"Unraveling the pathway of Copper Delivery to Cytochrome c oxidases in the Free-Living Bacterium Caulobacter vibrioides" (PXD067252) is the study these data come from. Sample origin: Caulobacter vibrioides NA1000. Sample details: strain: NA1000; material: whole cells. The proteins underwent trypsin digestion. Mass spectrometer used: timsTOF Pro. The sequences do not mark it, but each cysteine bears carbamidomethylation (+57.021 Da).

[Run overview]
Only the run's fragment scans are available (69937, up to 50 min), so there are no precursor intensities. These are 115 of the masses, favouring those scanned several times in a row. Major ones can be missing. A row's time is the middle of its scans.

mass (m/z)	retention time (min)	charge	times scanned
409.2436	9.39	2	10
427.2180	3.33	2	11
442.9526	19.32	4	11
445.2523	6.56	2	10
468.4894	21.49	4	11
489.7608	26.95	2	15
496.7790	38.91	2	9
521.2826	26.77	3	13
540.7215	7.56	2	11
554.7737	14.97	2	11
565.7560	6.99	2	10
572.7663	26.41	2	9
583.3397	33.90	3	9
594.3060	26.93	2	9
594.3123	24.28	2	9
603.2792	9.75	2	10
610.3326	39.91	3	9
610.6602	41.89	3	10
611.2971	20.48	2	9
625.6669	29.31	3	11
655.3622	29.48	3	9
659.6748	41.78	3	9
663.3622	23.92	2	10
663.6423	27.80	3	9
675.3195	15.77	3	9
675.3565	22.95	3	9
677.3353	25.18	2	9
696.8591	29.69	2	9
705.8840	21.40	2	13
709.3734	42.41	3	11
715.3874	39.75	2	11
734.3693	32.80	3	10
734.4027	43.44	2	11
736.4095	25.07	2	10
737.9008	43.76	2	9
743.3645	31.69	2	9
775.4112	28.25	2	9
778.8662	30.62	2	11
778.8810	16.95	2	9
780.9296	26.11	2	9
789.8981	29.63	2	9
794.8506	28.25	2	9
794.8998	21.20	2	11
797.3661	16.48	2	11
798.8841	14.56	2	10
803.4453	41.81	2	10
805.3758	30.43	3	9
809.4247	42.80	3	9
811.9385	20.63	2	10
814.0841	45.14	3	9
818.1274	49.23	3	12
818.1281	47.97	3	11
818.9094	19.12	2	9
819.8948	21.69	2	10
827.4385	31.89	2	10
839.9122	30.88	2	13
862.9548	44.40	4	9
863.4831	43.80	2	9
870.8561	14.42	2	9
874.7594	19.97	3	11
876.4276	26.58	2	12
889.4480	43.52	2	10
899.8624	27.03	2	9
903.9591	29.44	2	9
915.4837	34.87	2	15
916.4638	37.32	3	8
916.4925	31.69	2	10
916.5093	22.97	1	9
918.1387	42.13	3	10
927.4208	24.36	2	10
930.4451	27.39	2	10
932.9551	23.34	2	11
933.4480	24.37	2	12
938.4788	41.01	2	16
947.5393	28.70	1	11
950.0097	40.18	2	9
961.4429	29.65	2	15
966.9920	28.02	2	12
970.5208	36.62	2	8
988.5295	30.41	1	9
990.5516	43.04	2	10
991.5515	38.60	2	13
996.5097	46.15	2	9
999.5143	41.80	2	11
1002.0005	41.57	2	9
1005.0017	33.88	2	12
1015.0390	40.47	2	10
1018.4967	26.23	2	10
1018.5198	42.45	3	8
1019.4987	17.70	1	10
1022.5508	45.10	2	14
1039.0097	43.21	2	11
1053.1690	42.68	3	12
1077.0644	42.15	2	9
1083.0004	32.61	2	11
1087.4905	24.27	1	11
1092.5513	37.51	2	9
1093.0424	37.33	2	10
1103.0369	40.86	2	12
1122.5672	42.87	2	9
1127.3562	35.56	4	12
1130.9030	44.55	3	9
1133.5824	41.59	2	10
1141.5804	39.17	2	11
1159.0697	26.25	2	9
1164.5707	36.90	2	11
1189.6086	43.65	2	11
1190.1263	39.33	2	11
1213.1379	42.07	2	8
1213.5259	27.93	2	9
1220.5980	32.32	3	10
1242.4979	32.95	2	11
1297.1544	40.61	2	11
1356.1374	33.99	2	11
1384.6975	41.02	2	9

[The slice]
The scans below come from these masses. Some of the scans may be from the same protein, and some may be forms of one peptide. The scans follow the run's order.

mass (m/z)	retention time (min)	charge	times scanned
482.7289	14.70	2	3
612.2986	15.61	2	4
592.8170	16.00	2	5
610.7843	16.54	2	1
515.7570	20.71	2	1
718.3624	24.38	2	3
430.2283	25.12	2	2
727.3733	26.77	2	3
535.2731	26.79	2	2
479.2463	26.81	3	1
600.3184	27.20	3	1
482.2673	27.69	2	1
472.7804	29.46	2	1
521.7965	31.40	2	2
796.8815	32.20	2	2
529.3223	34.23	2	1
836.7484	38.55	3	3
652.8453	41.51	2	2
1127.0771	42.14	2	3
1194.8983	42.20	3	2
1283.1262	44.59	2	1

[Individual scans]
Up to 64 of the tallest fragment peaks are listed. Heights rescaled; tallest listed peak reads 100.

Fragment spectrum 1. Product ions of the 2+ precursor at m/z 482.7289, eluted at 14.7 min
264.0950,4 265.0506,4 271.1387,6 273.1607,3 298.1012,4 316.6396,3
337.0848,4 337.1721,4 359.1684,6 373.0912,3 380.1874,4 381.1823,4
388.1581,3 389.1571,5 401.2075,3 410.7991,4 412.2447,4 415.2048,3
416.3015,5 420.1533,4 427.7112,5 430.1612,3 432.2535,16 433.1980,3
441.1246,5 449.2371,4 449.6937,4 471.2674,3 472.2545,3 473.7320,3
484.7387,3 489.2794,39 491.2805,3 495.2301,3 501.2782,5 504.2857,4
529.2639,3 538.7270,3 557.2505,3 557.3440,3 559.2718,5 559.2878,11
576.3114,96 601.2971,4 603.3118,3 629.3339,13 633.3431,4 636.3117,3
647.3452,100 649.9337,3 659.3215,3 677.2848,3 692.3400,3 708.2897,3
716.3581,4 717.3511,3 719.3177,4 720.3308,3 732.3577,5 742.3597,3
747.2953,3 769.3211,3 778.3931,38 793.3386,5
What each peak is: 432.25: y_4; 489.28: y_5; 576.31: y_6; 647.35: y_7; 778.39: y_8; 471.27: y_5-18; 472.25: y_5-17; 559.29: y_6-17; 629.33: y_7-18; 381.18: y_8-17^2; 473.73: p-18^2
Rank 1: GEMASGGVTR
Reliability: firm

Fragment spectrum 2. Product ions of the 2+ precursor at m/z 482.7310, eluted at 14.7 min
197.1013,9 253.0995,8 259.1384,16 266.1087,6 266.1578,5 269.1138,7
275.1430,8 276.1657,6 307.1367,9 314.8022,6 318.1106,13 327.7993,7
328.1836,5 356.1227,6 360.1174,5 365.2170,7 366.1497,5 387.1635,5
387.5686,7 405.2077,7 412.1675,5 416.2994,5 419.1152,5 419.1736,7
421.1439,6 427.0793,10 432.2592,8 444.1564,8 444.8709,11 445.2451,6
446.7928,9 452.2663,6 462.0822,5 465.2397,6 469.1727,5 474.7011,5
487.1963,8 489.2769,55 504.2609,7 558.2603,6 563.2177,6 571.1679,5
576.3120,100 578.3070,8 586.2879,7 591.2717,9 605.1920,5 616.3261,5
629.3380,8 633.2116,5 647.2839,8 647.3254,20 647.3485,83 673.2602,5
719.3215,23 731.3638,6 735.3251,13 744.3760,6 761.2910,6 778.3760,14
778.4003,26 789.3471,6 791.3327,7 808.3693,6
The same precursor as scan 1 and at about the same time. The peaks in common include scan 1's y_4, y_5, y_6, y_7 and y_8.
What each peak is: 276.17: y_2; 432.26: y_4; 489.28: y_5; 576.31: y_6; 647.35: y_7; 778.38: y_8; 318.11: b_3; 259.14: y_2-17; 629.34: y_7-18
Rank 1: GEMASGGVTR
Reliability: firm

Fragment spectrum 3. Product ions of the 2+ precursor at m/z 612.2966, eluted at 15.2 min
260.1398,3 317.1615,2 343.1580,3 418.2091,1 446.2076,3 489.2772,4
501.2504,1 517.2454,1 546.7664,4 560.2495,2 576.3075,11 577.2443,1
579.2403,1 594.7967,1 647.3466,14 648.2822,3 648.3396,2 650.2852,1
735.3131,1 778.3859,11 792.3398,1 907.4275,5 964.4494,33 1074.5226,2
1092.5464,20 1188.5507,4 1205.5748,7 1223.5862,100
Compared with scan 2, this peptide measures about 259.13 Da heavier. The peaks in common include scan 2's y_5, y_6, y_7 and y_8. Moved by the same mass: scan 2's b_3 to 577.24 (b_5 here).
What each peak is: 489.28: y_5; 576.31: y_6; 647.35: y_7; 778.39: y_8; 907.43: y_9; 964.45: y_10; 1092.55: y_11; 260.14: b_2; 317.16: b_3; 446.21: b_4; 577.24: b_5; 648.28: b_6; 735.31: b_7; 792.34: b_8; 1074.52: y_11-18; 418.21: a_4; 1223.59: p
Rank 1: MKGEMASGGVTR
Reliability: firm

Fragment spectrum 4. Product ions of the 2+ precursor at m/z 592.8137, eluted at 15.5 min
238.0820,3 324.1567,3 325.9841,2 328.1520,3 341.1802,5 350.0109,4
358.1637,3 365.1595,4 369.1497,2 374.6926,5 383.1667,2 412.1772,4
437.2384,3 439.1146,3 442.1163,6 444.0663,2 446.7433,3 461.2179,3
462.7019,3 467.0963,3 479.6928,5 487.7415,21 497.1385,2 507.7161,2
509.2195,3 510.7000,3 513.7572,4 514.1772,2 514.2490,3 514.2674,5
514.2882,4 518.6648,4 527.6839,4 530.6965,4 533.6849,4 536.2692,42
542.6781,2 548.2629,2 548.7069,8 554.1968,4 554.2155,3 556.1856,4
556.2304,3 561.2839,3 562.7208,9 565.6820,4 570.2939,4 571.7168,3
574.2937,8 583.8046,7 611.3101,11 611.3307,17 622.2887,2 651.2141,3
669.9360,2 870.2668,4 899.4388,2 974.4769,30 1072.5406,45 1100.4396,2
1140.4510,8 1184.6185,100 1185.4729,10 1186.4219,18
What each peak is: 514.27: y_5; 611.33: y_6; 374.69: y_7^2; 974.48: y_9; 487.74: y_9^2; 536.27: y_10^2; 437.24: b_4; 574.29: b_5; 583.80: p-18^2; 1184.62: p; 324.16: internal-PPE
Rank 1: LPPEHPGPQGR
Reliability: firm

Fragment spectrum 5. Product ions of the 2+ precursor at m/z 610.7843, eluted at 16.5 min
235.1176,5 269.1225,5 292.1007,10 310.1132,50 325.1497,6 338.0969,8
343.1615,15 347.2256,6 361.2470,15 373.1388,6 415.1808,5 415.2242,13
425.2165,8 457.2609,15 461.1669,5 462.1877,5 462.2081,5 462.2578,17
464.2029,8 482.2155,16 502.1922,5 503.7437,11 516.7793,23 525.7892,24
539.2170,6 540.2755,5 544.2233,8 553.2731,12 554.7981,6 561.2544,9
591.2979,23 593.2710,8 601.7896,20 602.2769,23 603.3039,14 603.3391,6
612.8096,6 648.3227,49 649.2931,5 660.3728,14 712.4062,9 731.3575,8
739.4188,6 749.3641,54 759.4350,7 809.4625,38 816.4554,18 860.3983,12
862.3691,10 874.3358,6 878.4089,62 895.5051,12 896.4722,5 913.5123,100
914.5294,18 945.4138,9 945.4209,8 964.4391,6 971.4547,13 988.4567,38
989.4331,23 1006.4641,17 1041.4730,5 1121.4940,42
What each peak is: 347.23: y_3; 462.26: y_4; 591.30: y_5; 648.32: y_6; 749.36: y_7; 878.41: y_8; 1006.46: y_9; 503.74: y_9^2; 1121.49: y_10; 561.25: y_10^2; 343.16: b_3; 874.34: b_8; 731.36: y_7-18; 860.40: y_8-18; 988.46: y_9-18; 989.43: y_9-17; 325.15: b_3-18; 601.79: p-18^2; 602.28: p-17^2; 415.18: internal-GEDL
Rank 1: VDQETGEDLSK
Reliability: firm

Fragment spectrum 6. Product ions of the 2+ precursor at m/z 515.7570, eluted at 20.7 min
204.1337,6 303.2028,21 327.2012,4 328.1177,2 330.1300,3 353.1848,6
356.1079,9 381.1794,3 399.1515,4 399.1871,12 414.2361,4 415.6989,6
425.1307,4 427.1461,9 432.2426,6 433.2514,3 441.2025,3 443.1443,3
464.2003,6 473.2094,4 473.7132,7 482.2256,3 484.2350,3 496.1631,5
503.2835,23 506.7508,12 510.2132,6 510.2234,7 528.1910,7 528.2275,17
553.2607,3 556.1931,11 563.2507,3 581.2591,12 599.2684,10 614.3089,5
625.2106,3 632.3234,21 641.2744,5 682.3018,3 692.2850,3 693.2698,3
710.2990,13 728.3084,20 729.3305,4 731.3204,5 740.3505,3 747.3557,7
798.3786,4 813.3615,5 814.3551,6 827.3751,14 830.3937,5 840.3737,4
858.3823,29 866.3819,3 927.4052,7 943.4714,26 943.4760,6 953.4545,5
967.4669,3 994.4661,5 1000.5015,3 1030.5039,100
What each peak is: 204.13: y_2; 303.20: y_3; 432.24: y_4; 503.28: y_5; 632.32: y_6; 747.36: y_7; 830.39: y_8; 415.70: y_8^2; 943.47: y_9; 399.19: b_4; 528.23: b_5; 599.27: b_6; 728.31: b_7; 827.38: b_8; 414.24: y_4-18; 614.31: y_6-18; 729.33: y_7-18; 813.36: y_8-17; 381.18: b_4-18; 510.22: b_5-18; 581.26: b_6-18; 710.30: b_7-18; 866.38: b_9-18; 506.75: p-18^2; 1030.50: p; 330.13: internal-EAE; 399.15: internal-T[Dehydrated]DEA
Rank 1: SIT[Dehydrated]DEAEVGK
Reliability: fair
Alternatives: SITD[Dehydrated]EAEVGK - speculative
Positional isomers that this scan does not fully resolve.

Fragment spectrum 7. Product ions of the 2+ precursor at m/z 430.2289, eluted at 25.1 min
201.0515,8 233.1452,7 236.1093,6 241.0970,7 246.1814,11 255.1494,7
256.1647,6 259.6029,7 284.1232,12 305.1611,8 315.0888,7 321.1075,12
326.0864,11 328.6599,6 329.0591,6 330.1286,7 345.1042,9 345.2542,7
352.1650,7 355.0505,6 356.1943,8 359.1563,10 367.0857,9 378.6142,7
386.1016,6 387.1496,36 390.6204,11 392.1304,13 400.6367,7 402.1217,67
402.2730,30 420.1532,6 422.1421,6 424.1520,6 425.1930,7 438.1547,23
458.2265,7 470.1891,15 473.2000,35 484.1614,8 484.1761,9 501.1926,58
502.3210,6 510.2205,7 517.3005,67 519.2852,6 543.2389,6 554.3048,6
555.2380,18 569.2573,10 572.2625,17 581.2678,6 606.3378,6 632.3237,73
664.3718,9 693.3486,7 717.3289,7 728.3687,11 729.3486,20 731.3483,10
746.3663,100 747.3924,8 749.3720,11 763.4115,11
What each peak is: 246.18: y_2; 345.25: y_3; 402.27: y_4; 517.30: y_5; 632.32: y_6; 746.37: y_7; 728.37: y_7-18; 729.35: y_7-17; 256.16: internal-GVV; 345.10: internal-NDD; 387.15: internal-DDGV
Rank 1: INDDGVVK
Reliability: firm

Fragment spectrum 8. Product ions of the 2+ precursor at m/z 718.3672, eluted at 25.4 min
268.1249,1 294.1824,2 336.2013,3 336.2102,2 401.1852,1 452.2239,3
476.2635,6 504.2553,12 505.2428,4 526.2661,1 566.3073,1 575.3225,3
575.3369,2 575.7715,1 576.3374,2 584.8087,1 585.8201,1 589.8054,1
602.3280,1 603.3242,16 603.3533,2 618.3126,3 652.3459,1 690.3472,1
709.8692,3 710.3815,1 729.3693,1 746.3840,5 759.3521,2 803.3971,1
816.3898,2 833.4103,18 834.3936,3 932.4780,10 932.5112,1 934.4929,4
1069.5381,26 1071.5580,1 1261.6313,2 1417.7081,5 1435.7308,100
What each peak is: 505.24: y_4; 618.31: y_5; 746.38: y_6; 833.41: y_7; 932.48: y_8; 1069.54: y_9; 584.81: y_10^2; 268.12: b_3; 504.26: b_5; 603.32: b_6; 690.35: b_7; 1261.63: b_12; 401.19: y_3-17; 816.39: y_7-17; 526.27: y_9-18^2; 476.26: a_5; 1435.73: p; 336.20: internal-VHV; 452.22: internal-HVSQ
Rank 1: D[Dehydrated]GLVHVSQISNER
Reliability: good

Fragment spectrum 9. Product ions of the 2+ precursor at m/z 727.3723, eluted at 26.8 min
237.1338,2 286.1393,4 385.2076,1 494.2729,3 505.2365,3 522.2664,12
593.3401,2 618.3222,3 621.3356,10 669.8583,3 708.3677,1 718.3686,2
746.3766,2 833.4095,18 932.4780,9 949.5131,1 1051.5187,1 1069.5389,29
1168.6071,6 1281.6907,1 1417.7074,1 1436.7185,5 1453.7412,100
Compared with scan 8, this peptide measures about 18.01 Da heavier. Recurring here: scan 8's y_4, y_5, y_6, y_7, y_8 and y_9. Shifted by that mass: scan 8's b_3 to 286.14, b_5 to 522.27, b_6 to 621.34, b_7 to 708.37.
What each peak is: 505.24: y_4; 618.32: y_5; 746.38: y_6; 833.41: y_7; 932.48: y_8; 1069.54: y_9; 1168.61: y_10; 1281.69: y_11; 669.86: y_12^2; 286.14: b_3; 385.21: b_4; 522.27: b_5; 621.34: b_6; 708.37: b_7; 949.51: b_9; 1051.52: y_9-18; 494.27: a_5; 593.34: a_6; 718.37: p-18^2; 1453.74: p; 237.13: internal-VH
Rank 1: DGLVHVSQISNER
Reliability: firm

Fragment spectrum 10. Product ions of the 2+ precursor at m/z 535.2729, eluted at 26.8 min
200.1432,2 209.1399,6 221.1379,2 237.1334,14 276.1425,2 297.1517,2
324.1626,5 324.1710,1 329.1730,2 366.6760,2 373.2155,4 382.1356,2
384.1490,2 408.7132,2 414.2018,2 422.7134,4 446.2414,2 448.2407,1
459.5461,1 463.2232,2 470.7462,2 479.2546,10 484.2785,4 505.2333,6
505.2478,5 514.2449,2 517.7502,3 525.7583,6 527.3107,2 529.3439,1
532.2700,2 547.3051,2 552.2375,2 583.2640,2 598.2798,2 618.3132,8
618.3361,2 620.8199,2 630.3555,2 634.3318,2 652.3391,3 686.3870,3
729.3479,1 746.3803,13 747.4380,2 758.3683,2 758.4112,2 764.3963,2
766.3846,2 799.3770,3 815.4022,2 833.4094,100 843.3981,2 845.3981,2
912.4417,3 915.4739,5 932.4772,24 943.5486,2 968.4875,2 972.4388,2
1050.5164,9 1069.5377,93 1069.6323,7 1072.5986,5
Against scan 9, this peptide measures about 384.20 Da lighter. The peaks in common include that scan's y_4, y_5, y_6, y_7 and y_8. Shifted by that mass: that scan's b_6 to 237.13 (b_2 here), b_7 to 324.16 (b_3 here).
What each peak is: 505.23: y_4; 618.31: y_5; 746.38: y_6; 833.41: y_7; 932.48: y_8; 237.13: b_2; 324.16: b_3; 652.34: b_6; 766.38: b_7; 729.35: y_6-17; 815.40: y_7-18; 547.31: b_5-18; 634.33: b_6-18; 209.14: a_2; 1069.54: p
Rank 1: HVSQISNER
Reliability: firm

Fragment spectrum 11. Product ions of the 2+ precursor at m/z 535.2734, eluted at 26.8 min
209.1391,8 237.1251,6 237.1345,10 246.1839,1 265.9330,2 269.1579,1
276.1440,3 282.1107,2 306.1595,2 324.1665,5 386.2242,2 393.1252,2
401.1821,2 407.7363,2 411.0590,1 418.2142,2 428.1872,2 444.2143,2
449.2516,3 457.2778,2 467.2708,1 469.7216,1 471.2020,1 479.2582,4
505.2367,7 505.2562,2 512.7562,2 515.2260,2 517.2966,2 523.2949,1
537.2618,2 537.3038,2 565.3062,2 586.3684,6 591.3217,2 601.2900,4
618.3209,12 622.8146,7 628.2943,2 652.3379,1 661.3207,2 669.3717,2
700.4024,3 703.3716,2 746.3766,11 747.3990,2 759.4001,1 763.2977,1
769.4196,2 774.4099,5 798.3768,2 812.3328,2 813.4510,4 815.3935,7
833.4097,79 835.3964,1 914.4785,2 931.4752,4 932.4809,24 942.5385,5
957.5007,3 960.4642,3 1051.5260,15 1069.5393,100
The same precursor as scan 10 and at about the same time. The peaks in common include that scan's b_2, b_3, b_6, y_4, y_5, y_6, y_7 and y_8.
What each peak is: 505.24: y_4; 618.32: y_5; 746.38: y_6; 833.41: y_7; 932.48: y_8; 237.13: b_2; 324.17: b_3; 565.31: b_5; 652.34: b_6; 401.18: y_3-17; 601.29: y_5-17; 815.39: y_7-18; 306.16: b_3-18; 209.14: a_2; 1069.54: p
Rank 1: HVSQISNER
Reliability: firm

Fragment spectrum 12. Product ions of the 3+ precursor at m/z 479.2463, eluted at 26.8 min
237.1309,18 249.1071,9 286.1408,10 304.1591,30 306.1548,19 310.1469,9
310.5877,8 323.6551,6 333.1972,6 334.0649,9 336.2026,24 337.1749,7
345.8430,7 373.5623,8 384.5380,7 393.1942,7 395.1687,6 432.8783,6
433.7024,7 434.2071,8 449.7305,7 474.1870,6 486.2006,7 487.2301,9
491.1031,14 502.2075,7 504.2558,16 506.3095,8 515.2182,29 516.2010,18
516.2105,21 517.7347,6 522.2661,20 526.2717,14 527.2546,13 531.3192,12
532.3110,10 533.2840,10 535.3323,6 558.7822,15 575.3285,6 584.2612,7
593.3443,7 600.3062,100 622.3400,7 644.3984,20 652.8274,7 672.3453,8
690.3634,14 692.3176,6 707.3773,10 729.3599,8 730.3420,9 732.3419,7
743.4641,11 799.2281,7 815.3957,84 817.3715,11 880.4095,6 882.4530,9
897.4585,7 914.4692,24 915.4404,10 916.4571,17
Relative to scan 9, the neutral mass is about 18.01 Da lighter. Shared peaks include scan 9's b_3 and b_5. Shifted by that mass: scan 9's y_4 to 487.23, y_5 to 600.31, y_7 to 815.40, y_8 to 914.47.
What each peak is: 304.16: y_2; 487.23: y_4; 600.31: y_5; 815.40: y_7; 914.47: y_8; 526.27: y_9^2; 286.14: b_3; 522.27: b_5; 897.46: y_8-17; 504.26: b_5-18; 690.36: b_7-18; 336.20: internal-VHV
Rank 1: DGLVHVSQIS[Dehydrated]NER
Reliability: fair
Alternatives: DGLVHVSQISNE[Dehydrated]R - speculative; DGLVHVS[Dehydrated]QISNER - speculative
Positional isomers that this scan does not fully resolve.

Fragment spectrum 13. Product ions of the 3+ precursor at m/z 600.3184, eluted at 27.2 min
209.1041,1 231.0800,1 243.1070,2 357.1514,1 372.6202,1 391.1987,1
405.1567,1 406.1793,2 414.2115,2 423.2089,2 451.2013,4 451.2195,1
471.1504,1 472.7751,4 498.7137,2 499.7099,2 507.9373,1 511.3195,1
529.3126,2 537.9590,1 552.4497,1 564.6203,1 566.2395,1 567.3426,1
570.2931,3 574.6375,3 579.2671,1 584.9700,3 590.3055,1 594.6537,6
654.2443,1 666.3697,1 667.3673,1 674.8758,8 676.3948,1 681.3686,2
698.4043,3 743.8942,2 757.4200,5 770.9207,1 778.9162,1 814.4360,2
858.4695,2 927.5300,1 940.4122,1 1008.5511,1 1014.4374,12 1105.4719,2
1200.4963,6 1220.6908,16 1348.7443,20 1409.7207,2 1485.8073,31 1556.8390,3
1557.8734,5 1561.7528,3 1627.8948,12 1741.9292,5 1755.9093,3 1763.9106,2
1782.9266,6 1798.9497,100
What each peak is: 698.40: y_6; 472.78: y_8^2; 529.31: y_9^2; 1220.69: y_10; 1348.74: y_11; 674.88: y_11^2; 1485.81: y_12; 1556.84: y_13; 778.92: y_13^2; 1627.89: y_14; 814.44: y_14^2; 1741.93: y_15; 243.11: b_3; 451.20: b_5; 579.27: b_6; 567.34: y_5-17; 681.37: y_6-17; 927.53: y_8-17; 666.37: y_11-17^2; 423.21: a_5; 594.65: p-17^3; 1798.95: p
Rank 1: GNAAHQYLFVNGRPVR
Reliability: firm

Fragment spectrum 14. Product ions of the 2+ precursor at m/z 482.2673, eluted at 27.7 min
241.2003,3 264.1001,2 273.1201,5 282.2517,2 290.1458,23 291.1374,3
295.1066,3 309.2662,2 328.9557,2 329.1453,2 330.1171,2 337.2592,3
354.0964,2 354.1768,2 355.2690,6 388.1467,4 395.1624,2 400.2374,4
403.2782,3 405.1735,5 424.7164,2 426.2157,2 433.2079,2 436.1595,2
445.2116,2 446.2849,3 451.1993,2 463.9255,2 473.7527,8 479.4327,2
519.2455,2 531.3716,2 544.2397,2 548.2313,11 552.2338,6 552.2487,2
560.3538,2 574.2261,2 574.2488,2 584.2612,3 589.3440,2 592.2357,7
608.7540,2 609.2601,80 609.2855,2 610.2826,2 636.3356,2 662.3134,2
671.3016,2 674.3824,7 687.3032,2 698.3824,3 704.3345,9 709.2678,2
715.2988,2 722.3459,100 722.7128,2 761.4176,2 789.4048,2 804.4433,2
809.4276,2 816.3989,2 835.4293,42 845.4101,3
What each peak is: 290.15: y_2; 405.17: y_3; 552.23: y_4; 609.26: y_5; 722.35: y_6; 835.43: y_7; 355.27: b_3; 674.38: b_6; 789.40: b_7; 273.12: y_2-17; 388.15: y_3-17; 592.24: y_5-17; 704.33: y_6-18; 337.26: b_3-18; 761.42: a_7; 473.75: p-17^2; 433.21: internal-LGFD
Rank 1: KLLGFDDR
Reliability: firm

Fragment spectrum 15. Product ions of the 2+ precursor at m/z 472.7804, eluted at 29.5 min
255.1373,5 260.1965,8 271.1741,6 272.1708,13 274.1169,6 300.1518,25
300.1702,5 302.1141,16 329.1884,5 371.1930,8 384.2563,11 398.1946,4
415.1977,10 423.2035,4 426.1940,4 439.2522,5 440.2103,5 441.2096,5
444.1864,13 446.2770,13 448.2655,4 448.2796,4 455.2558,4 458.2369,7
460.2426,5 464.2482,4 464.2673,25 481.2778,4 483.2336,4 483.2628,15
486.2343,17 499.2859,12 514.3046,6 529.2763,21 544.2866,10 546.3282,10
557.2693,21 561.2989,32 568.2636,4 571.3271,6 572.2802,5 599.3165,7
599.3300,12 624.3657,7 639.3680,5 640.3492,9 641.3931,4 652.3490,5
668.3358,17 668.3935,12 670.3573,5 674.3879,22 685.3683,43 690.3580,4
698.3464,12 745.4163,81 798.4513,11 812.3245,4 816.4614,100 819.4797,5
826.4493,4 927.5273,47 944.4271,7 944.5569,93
What each peak is: 260.20: y_2; 446.28: y_3; 561.30: y_4; 674.39: y_5; 745.42: y_6; 816.46: y_7; 271.17: b_3; 384.26: b_4; 499.29: b_5; 685.37: b_6; 798.45: b_7; 544.29: y_4-17; 329.19: y_5-17^2; 481.28: b_5-18; 668.34: b_6-17; 464.27: p-17^2; 944.56: p; 274.12: internal-DW-28; 300.17: internal-WI; 302.11: internal-DW; 371.19: internal-AAID; 415.20: internal-IDW; 486.23: internal-AIDW
Rank 1: KAAIDWIK
Reliability: firm

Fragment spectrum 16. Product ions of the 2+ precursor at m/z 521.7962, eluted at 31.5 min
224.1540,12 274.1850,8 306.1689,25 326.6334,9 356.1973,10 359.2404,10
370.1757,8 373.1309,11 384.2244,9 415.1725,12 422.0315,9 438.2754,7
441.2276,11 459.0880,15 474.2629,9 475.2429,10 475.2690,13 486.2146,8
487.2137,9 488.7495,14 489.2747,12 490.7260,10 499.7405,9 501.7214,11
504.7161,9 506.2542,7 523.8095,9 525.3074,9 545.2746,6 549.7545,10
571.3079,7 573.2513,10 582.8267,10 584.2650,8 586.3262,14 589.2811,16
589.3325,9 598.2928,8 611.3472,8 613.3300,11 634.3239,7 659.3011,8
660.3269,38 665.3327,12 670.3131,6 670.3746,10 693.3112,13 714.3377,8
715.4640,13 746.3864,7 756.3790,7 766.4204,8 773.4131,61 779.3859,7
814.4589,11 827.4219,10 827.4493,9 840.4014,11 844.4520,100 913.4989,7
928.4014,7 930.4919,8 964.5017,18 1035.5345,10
What each peak is: 359.24: y_3; 474.26: y_4; 660.33: y_6; 773.41: y_7; 844.45: y_8; 756.38: y_7-17; 827.42: y_8-17
Rank 1: VVALADDIAR
Reliability: firm

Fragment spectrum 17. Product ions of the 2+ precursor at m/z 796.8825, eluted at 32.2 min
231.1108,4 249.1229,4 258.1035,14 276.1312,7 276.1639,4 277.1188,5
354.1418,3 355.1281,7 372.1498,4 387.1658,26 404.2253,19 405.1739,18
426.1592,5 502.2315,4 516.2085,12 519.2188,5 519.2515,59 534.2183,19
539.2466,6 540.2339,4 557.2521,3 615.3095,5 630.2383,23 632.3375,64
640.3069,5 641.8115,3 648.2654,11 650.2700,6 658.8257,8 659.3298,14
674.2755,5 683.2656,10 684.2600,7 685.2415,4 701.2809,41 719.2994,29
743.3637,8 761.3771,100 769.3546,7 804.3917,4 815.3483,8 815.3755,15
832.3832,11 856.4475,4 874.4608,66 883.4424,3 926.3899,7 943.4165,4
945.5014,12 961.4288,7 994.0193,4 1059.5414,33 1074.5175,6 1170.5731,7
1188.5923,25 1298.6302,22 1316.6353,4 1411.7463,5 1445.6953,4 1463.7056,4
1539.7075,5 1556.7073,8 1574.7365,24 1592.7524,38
What each peak is: 276.16: y_2; 404.23: y_3; 519.25: y_4; 632.34: y_5; 761.38: y_6; 874.46: y_7; 945.50: y_8; 1059.54: y_9; 1188.59: y_10; 1316.64: y_11; 658.83: y_11^2; 1463.71: y_12; 277.12: b_2; 405.17: b_3; 534.22: b_4; 648.27: b_5; 719.30: b_6; 832.38: b_7; 961.43: b_8; 1074.52: b_9; 502.23: y_4-17; 615.31: y_5-17; 743.36: y_6-18; 856.45: y_7-18; 1170.57: y_10-18; 1298.63: y_11-18; 1445.70: y_12-18; 387.17: b_3-18; 516.21: b_4-18; 701.28: b_6-18; 815.35: b_7-17; 943.42: b_8-18; 249.12: a_2; 804.39: a_7; 1592.75: p; 354.14: internal-QEN-18; 372.15: internal-QEN; 519.22: internal-FQEN
Rank 1: EFQENALEIDQTR
Reliability: firm

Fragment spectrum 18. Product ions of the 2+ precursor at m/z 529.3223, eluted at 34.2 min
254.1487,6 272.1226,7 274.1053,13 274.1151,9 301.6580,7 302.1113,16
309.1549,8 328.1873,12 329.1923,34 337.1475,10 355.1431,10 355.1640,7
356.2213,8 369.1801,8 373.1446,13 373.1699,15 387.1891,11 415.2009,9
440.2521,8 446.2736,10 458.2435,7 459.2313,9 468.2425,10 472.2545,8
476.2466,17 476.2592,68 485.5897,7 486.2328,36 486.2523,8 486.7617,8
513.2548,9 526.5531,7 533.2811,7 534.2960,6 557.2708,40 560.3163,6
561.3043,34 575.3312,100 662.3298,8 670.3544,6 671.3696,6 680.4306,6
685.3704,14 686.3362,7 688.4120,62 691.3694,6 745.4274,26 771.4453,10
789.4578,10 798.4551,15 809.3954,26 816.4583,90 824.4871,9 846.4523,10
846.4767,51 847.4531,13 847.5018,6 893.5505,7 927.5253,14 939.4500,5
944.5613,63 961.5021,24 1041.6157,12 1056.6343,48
Relative to scan 15, this peptide measures about 113.08 Da heavier. The peaks in common include scan 15's y_3, y_4, y_6 and y_7. Shifted by that mass: that scan's b_6 to 798.46 (b_7 here).
What each peak is: 446.27: y_3; 561.30: y_4; 745.43: y_6; 816.46: y_7; 944.56: y_8; 798.46: b_7; 927.53: y_8-17; 415.20: internal-IDW; 486.23: internal-AIDW
Rank 1: IKAAIDWIK
Reliability: firm

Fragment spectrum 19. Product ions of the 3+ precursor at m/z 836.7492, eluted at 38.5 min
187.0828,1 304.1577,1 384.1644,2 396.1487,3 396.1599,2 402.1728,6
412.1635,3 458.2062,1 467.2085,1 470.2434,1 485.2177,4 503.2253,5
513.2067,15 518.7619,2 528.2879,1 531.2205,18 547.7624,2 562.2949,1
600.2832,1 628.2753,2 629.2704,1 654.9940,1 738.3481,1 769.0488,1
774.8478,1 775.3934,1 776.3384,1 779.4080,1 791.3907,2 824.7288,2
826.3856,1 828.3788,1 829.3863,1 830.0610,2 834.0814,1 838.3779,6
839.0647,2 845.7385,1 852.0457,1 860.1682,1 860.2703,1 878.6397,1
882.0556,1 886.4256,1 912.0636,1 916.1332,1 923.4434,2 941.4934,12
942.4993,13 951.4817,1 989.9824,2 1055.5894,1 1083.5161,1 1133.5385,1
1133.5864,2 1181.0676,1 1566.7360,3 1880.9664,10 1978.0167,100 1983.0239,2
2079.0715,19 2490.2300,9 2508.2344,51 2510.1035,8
What each peak is: 942.50: y_9; 1055.59: y_10; 1880.97: y_17; 1978.02: y_18; 2079.07: y_19; 531.22: b_5; 628.28: b_6; 826.39: b_8; 1566.74: b_14; 412.16: b_4-18; 513.21: b_5-18; 503.23: a_5; 2508.23: p
Rank 1: EGGWTPPTQRPMDLPGLNEVSAR
Reliability: good

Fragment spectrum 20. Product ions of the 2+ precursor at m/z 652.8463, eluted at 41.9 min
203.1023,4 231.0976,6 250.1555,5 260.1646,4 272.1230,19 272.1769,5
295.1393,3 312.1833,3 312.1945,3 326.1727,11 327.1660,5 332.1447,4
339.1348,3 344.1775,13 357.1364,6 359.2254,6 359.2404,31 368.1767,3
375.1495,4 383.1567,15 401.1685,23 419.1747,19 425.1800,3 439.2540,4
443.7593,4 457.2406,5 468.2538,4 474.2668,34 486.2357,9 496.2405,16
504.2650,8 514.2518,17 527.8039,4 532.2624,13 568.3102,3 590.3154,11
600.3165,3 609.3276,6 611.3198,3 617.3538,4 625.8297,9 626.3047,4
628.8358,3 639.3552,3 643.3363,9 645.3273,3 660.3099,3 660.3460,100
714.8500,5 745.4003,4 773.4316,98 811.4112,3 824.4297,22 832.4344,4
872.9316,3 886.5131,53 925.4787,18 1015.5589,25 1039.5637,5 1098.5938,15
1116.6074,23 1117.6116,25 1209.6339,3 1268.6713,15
What each peak is: 359.24: y_3; 474.27: y_4; 660.35: y_5; 773.43: y_6; 886.51: y_7; 443.76: y_7^2; 1015.56: y_8; 1116.61: y_9; 609.33: y_10^2; 419.17: b_4; 532.26: b_5; 457.24: y_4-17; 1098.59: y_9-18; 600.32: y_10-18^2; 272.12: b_3-18; 401.17: b_4-18; 514.25: b_5-18; 504.27: a_5; 203.10: internal-TT; 231.10: internal-TE; 332.14: internal-TTE; 486.24: internal-LWDA; 1117.61: y_9 13C
Rank 1: STTELLWDAIR
Reliability: firm

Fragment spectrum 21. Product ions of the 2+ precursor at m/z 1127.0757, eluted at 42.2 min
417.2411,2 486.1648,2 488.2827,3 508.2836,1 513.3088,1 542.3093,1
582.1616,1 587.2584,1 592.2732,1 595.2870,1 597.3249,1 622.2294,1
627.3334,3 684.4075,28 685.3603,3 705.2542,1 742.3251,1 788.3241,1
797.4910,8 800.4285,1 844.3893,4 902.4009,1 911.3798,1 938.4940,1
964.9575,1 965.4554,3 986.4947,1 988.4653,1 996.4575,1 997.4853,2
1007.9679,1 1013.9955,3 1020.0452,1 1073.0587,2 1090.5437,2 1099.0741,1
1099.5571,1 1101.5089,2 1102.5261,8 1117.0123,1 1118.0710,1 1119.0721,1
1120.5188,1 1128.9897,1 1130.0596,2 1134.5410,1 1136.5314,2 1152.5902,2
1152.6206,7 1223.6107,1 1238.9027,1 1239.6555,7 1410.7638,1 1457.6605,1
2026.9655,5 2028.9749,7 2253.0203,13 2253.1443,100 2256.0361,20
What each peak is: 417.24: y_3; 488.28: y_4; 684.41: y_6; 797.49: y_7; 1152.62: y_10; 1239.66: y_11; 2026.97: y_19; 1014.00: y_19^2; 627.33: b_6; 844.39: b_8; 1101.51: b_11; 1118.07: p-18^2; 2253.14: p
Rank 1: ILVADDGCGLSPEELPVAIER
Reliability: good

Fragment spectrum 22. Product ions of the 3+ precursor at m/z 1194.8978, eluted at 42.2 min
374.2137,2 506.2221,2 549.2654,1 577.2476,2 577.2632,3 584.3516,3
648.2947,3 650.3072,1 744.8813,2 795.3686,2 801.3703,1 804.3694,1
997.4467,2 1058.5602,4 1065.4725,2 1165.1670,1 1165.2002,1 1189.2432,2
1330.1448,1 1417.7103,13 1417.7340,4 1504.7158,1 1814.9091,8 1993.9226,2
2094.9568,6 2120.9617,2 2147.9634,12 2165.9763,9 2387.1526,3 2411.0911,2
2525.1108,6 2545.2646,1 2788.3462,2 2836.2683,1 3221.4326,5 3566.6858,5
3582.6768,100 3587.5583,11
What each peak is: 374.21: y_4; 584.35: y_6; 1058.56: y_10; 1417.71: y_13; 744.88: y_14^2; 1814.91: y_18; 1330.14: y_25^2; 2788.35: y_26; 506.22: b_5; 577.26: b_6; 648.29: b_7; 795.37: b_8; 1993.92: b_19; 997.45: b_19^2; 2094.96: b_20; 2165.98: b_21; 2525.11: b_24; 2836.27: b_27; 2147.96: b_21-18; 549.27: a_6; 1189.24: p-17^3; 3582.68: p
Rank 1: EAYAAAAFEDRPPTDYPGATAPFDPVDYPLGAAR
Reliability: good

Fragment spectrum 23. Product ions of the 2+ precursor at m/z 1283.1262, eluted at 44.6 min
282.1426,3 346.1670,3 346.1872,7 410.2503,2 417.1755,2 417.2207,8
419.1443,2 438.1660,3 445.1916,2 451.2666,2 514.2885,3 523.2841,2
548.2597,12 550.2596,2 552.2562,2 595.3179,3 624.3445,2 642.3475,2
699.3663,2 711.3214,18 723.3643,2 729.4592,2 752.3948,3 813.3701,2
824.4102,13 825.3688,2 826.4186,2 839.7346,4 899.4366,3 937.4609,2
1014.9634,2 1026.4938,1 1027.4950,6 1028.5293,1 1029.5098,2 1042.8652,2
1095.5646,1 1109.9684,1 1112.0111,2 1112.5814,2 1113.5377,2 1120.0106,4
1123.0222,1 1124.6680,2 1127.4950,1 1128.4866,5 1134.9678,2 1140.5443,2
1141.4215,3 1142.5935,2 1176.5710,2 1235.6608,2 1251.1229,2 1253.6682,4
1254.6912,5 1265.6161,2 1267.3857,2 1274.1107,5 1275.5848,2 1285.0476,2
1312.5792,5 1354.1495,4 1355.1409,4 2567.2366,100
What each peak is: 346.19: y_4; 417.22: y_5; 548.26: y_6; 711.32: y_7; 824.41: y_8; 1127.50: y_11; 1312.58: y_13; 1026.49: y_20^2; 514.29: b_5; 642.35: b_6; 699.37: b_7; 899.44: b_9; 1027.50: b_10; 1253.67: b_12; 624.34: b_6-18; 752.39: b_8-18; 1235.66: b_12-18; 1274.11: p-18^2
Rank 1: TILGEQGAEQLLGQGDMLYMAGGGR
Reliability: firm

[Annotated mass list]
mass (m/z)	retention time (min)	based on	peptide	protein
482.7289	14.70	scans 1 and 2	GEMASGGVTR	mutL
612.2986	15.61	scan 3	MKGEMASGGVTR	mutL
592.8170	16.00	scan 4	LPPEHPGPQGR	mutL
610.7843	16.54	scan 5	VDQETGEDLSK	pnp
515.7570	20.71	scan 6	SIT[Dehydrated]DEAEVGK (site uncertain)	pnp
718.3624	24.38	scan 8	D[Dehydrated]GLVHVSQISNER	pnp
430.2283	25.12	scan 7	INDDGVVK	pnp
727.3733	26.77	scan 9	DGLVHVSQISNER	pnp
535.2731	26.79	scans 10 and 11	HVSQISNER	pnp
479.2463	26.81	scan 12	DGLVHVSQIS[Dehydrated]NER (site uncertain)	pnp
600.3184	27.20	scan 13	GNAAHQYLFVNGRPVR	mutL
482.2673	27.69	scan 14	KLLGFDDR	pnp
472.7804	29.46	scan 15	KAAIDWIK	pnp
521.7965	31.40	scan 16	VVALADDIAR	ftsK
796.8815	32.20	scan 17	EFQENALEIDQTR	mutL
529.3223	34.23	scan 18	IKAAIDWIK	pnp
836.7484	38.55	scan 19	EGGWTPPTQRPMDLPGLNEVSAR	mutL
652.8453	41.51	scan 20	STTELLWDAIR	ftsK
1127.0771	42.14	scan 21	ILVADDGCGLSPEELPVAIER	mutL
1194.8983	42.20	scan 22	EAYAAAAFEDRPPTDYPGATAPFDPVDYPLGAAR	mutL
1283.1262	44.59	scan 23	TILGEQGAEQLLGQGDMLYMAGGGR	ftsK

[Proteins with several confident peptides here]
- Scans 1, 2, 3, 4, 13, 17, 19, 21 and 22: 8 peptides of DNA mismatch repair protein MutL (mutL, B8H173). These scans cover residues 54-74, 204-214, 225-237, 254-269, 382-404, 419-452 and 485-496 of its 637 residues.
- Scans 5, 6, 7, 8, 9, 10, 11, 12, 14, 15 and 18: 8 peptides of Polyribonucleotide nucleotidyltransferase (pnp, B8GWZ0). These scans cover residues 591-598, 607-625, 648-660, 677-684 and 694-704 of its 712 residues.
- Scans 16, 20 and 23: 3 peptides of DNA translocase FtsK (ftsK, Q9A262). These scans cover residues 8-18, 389-398 and 675-699 of its 819 residues.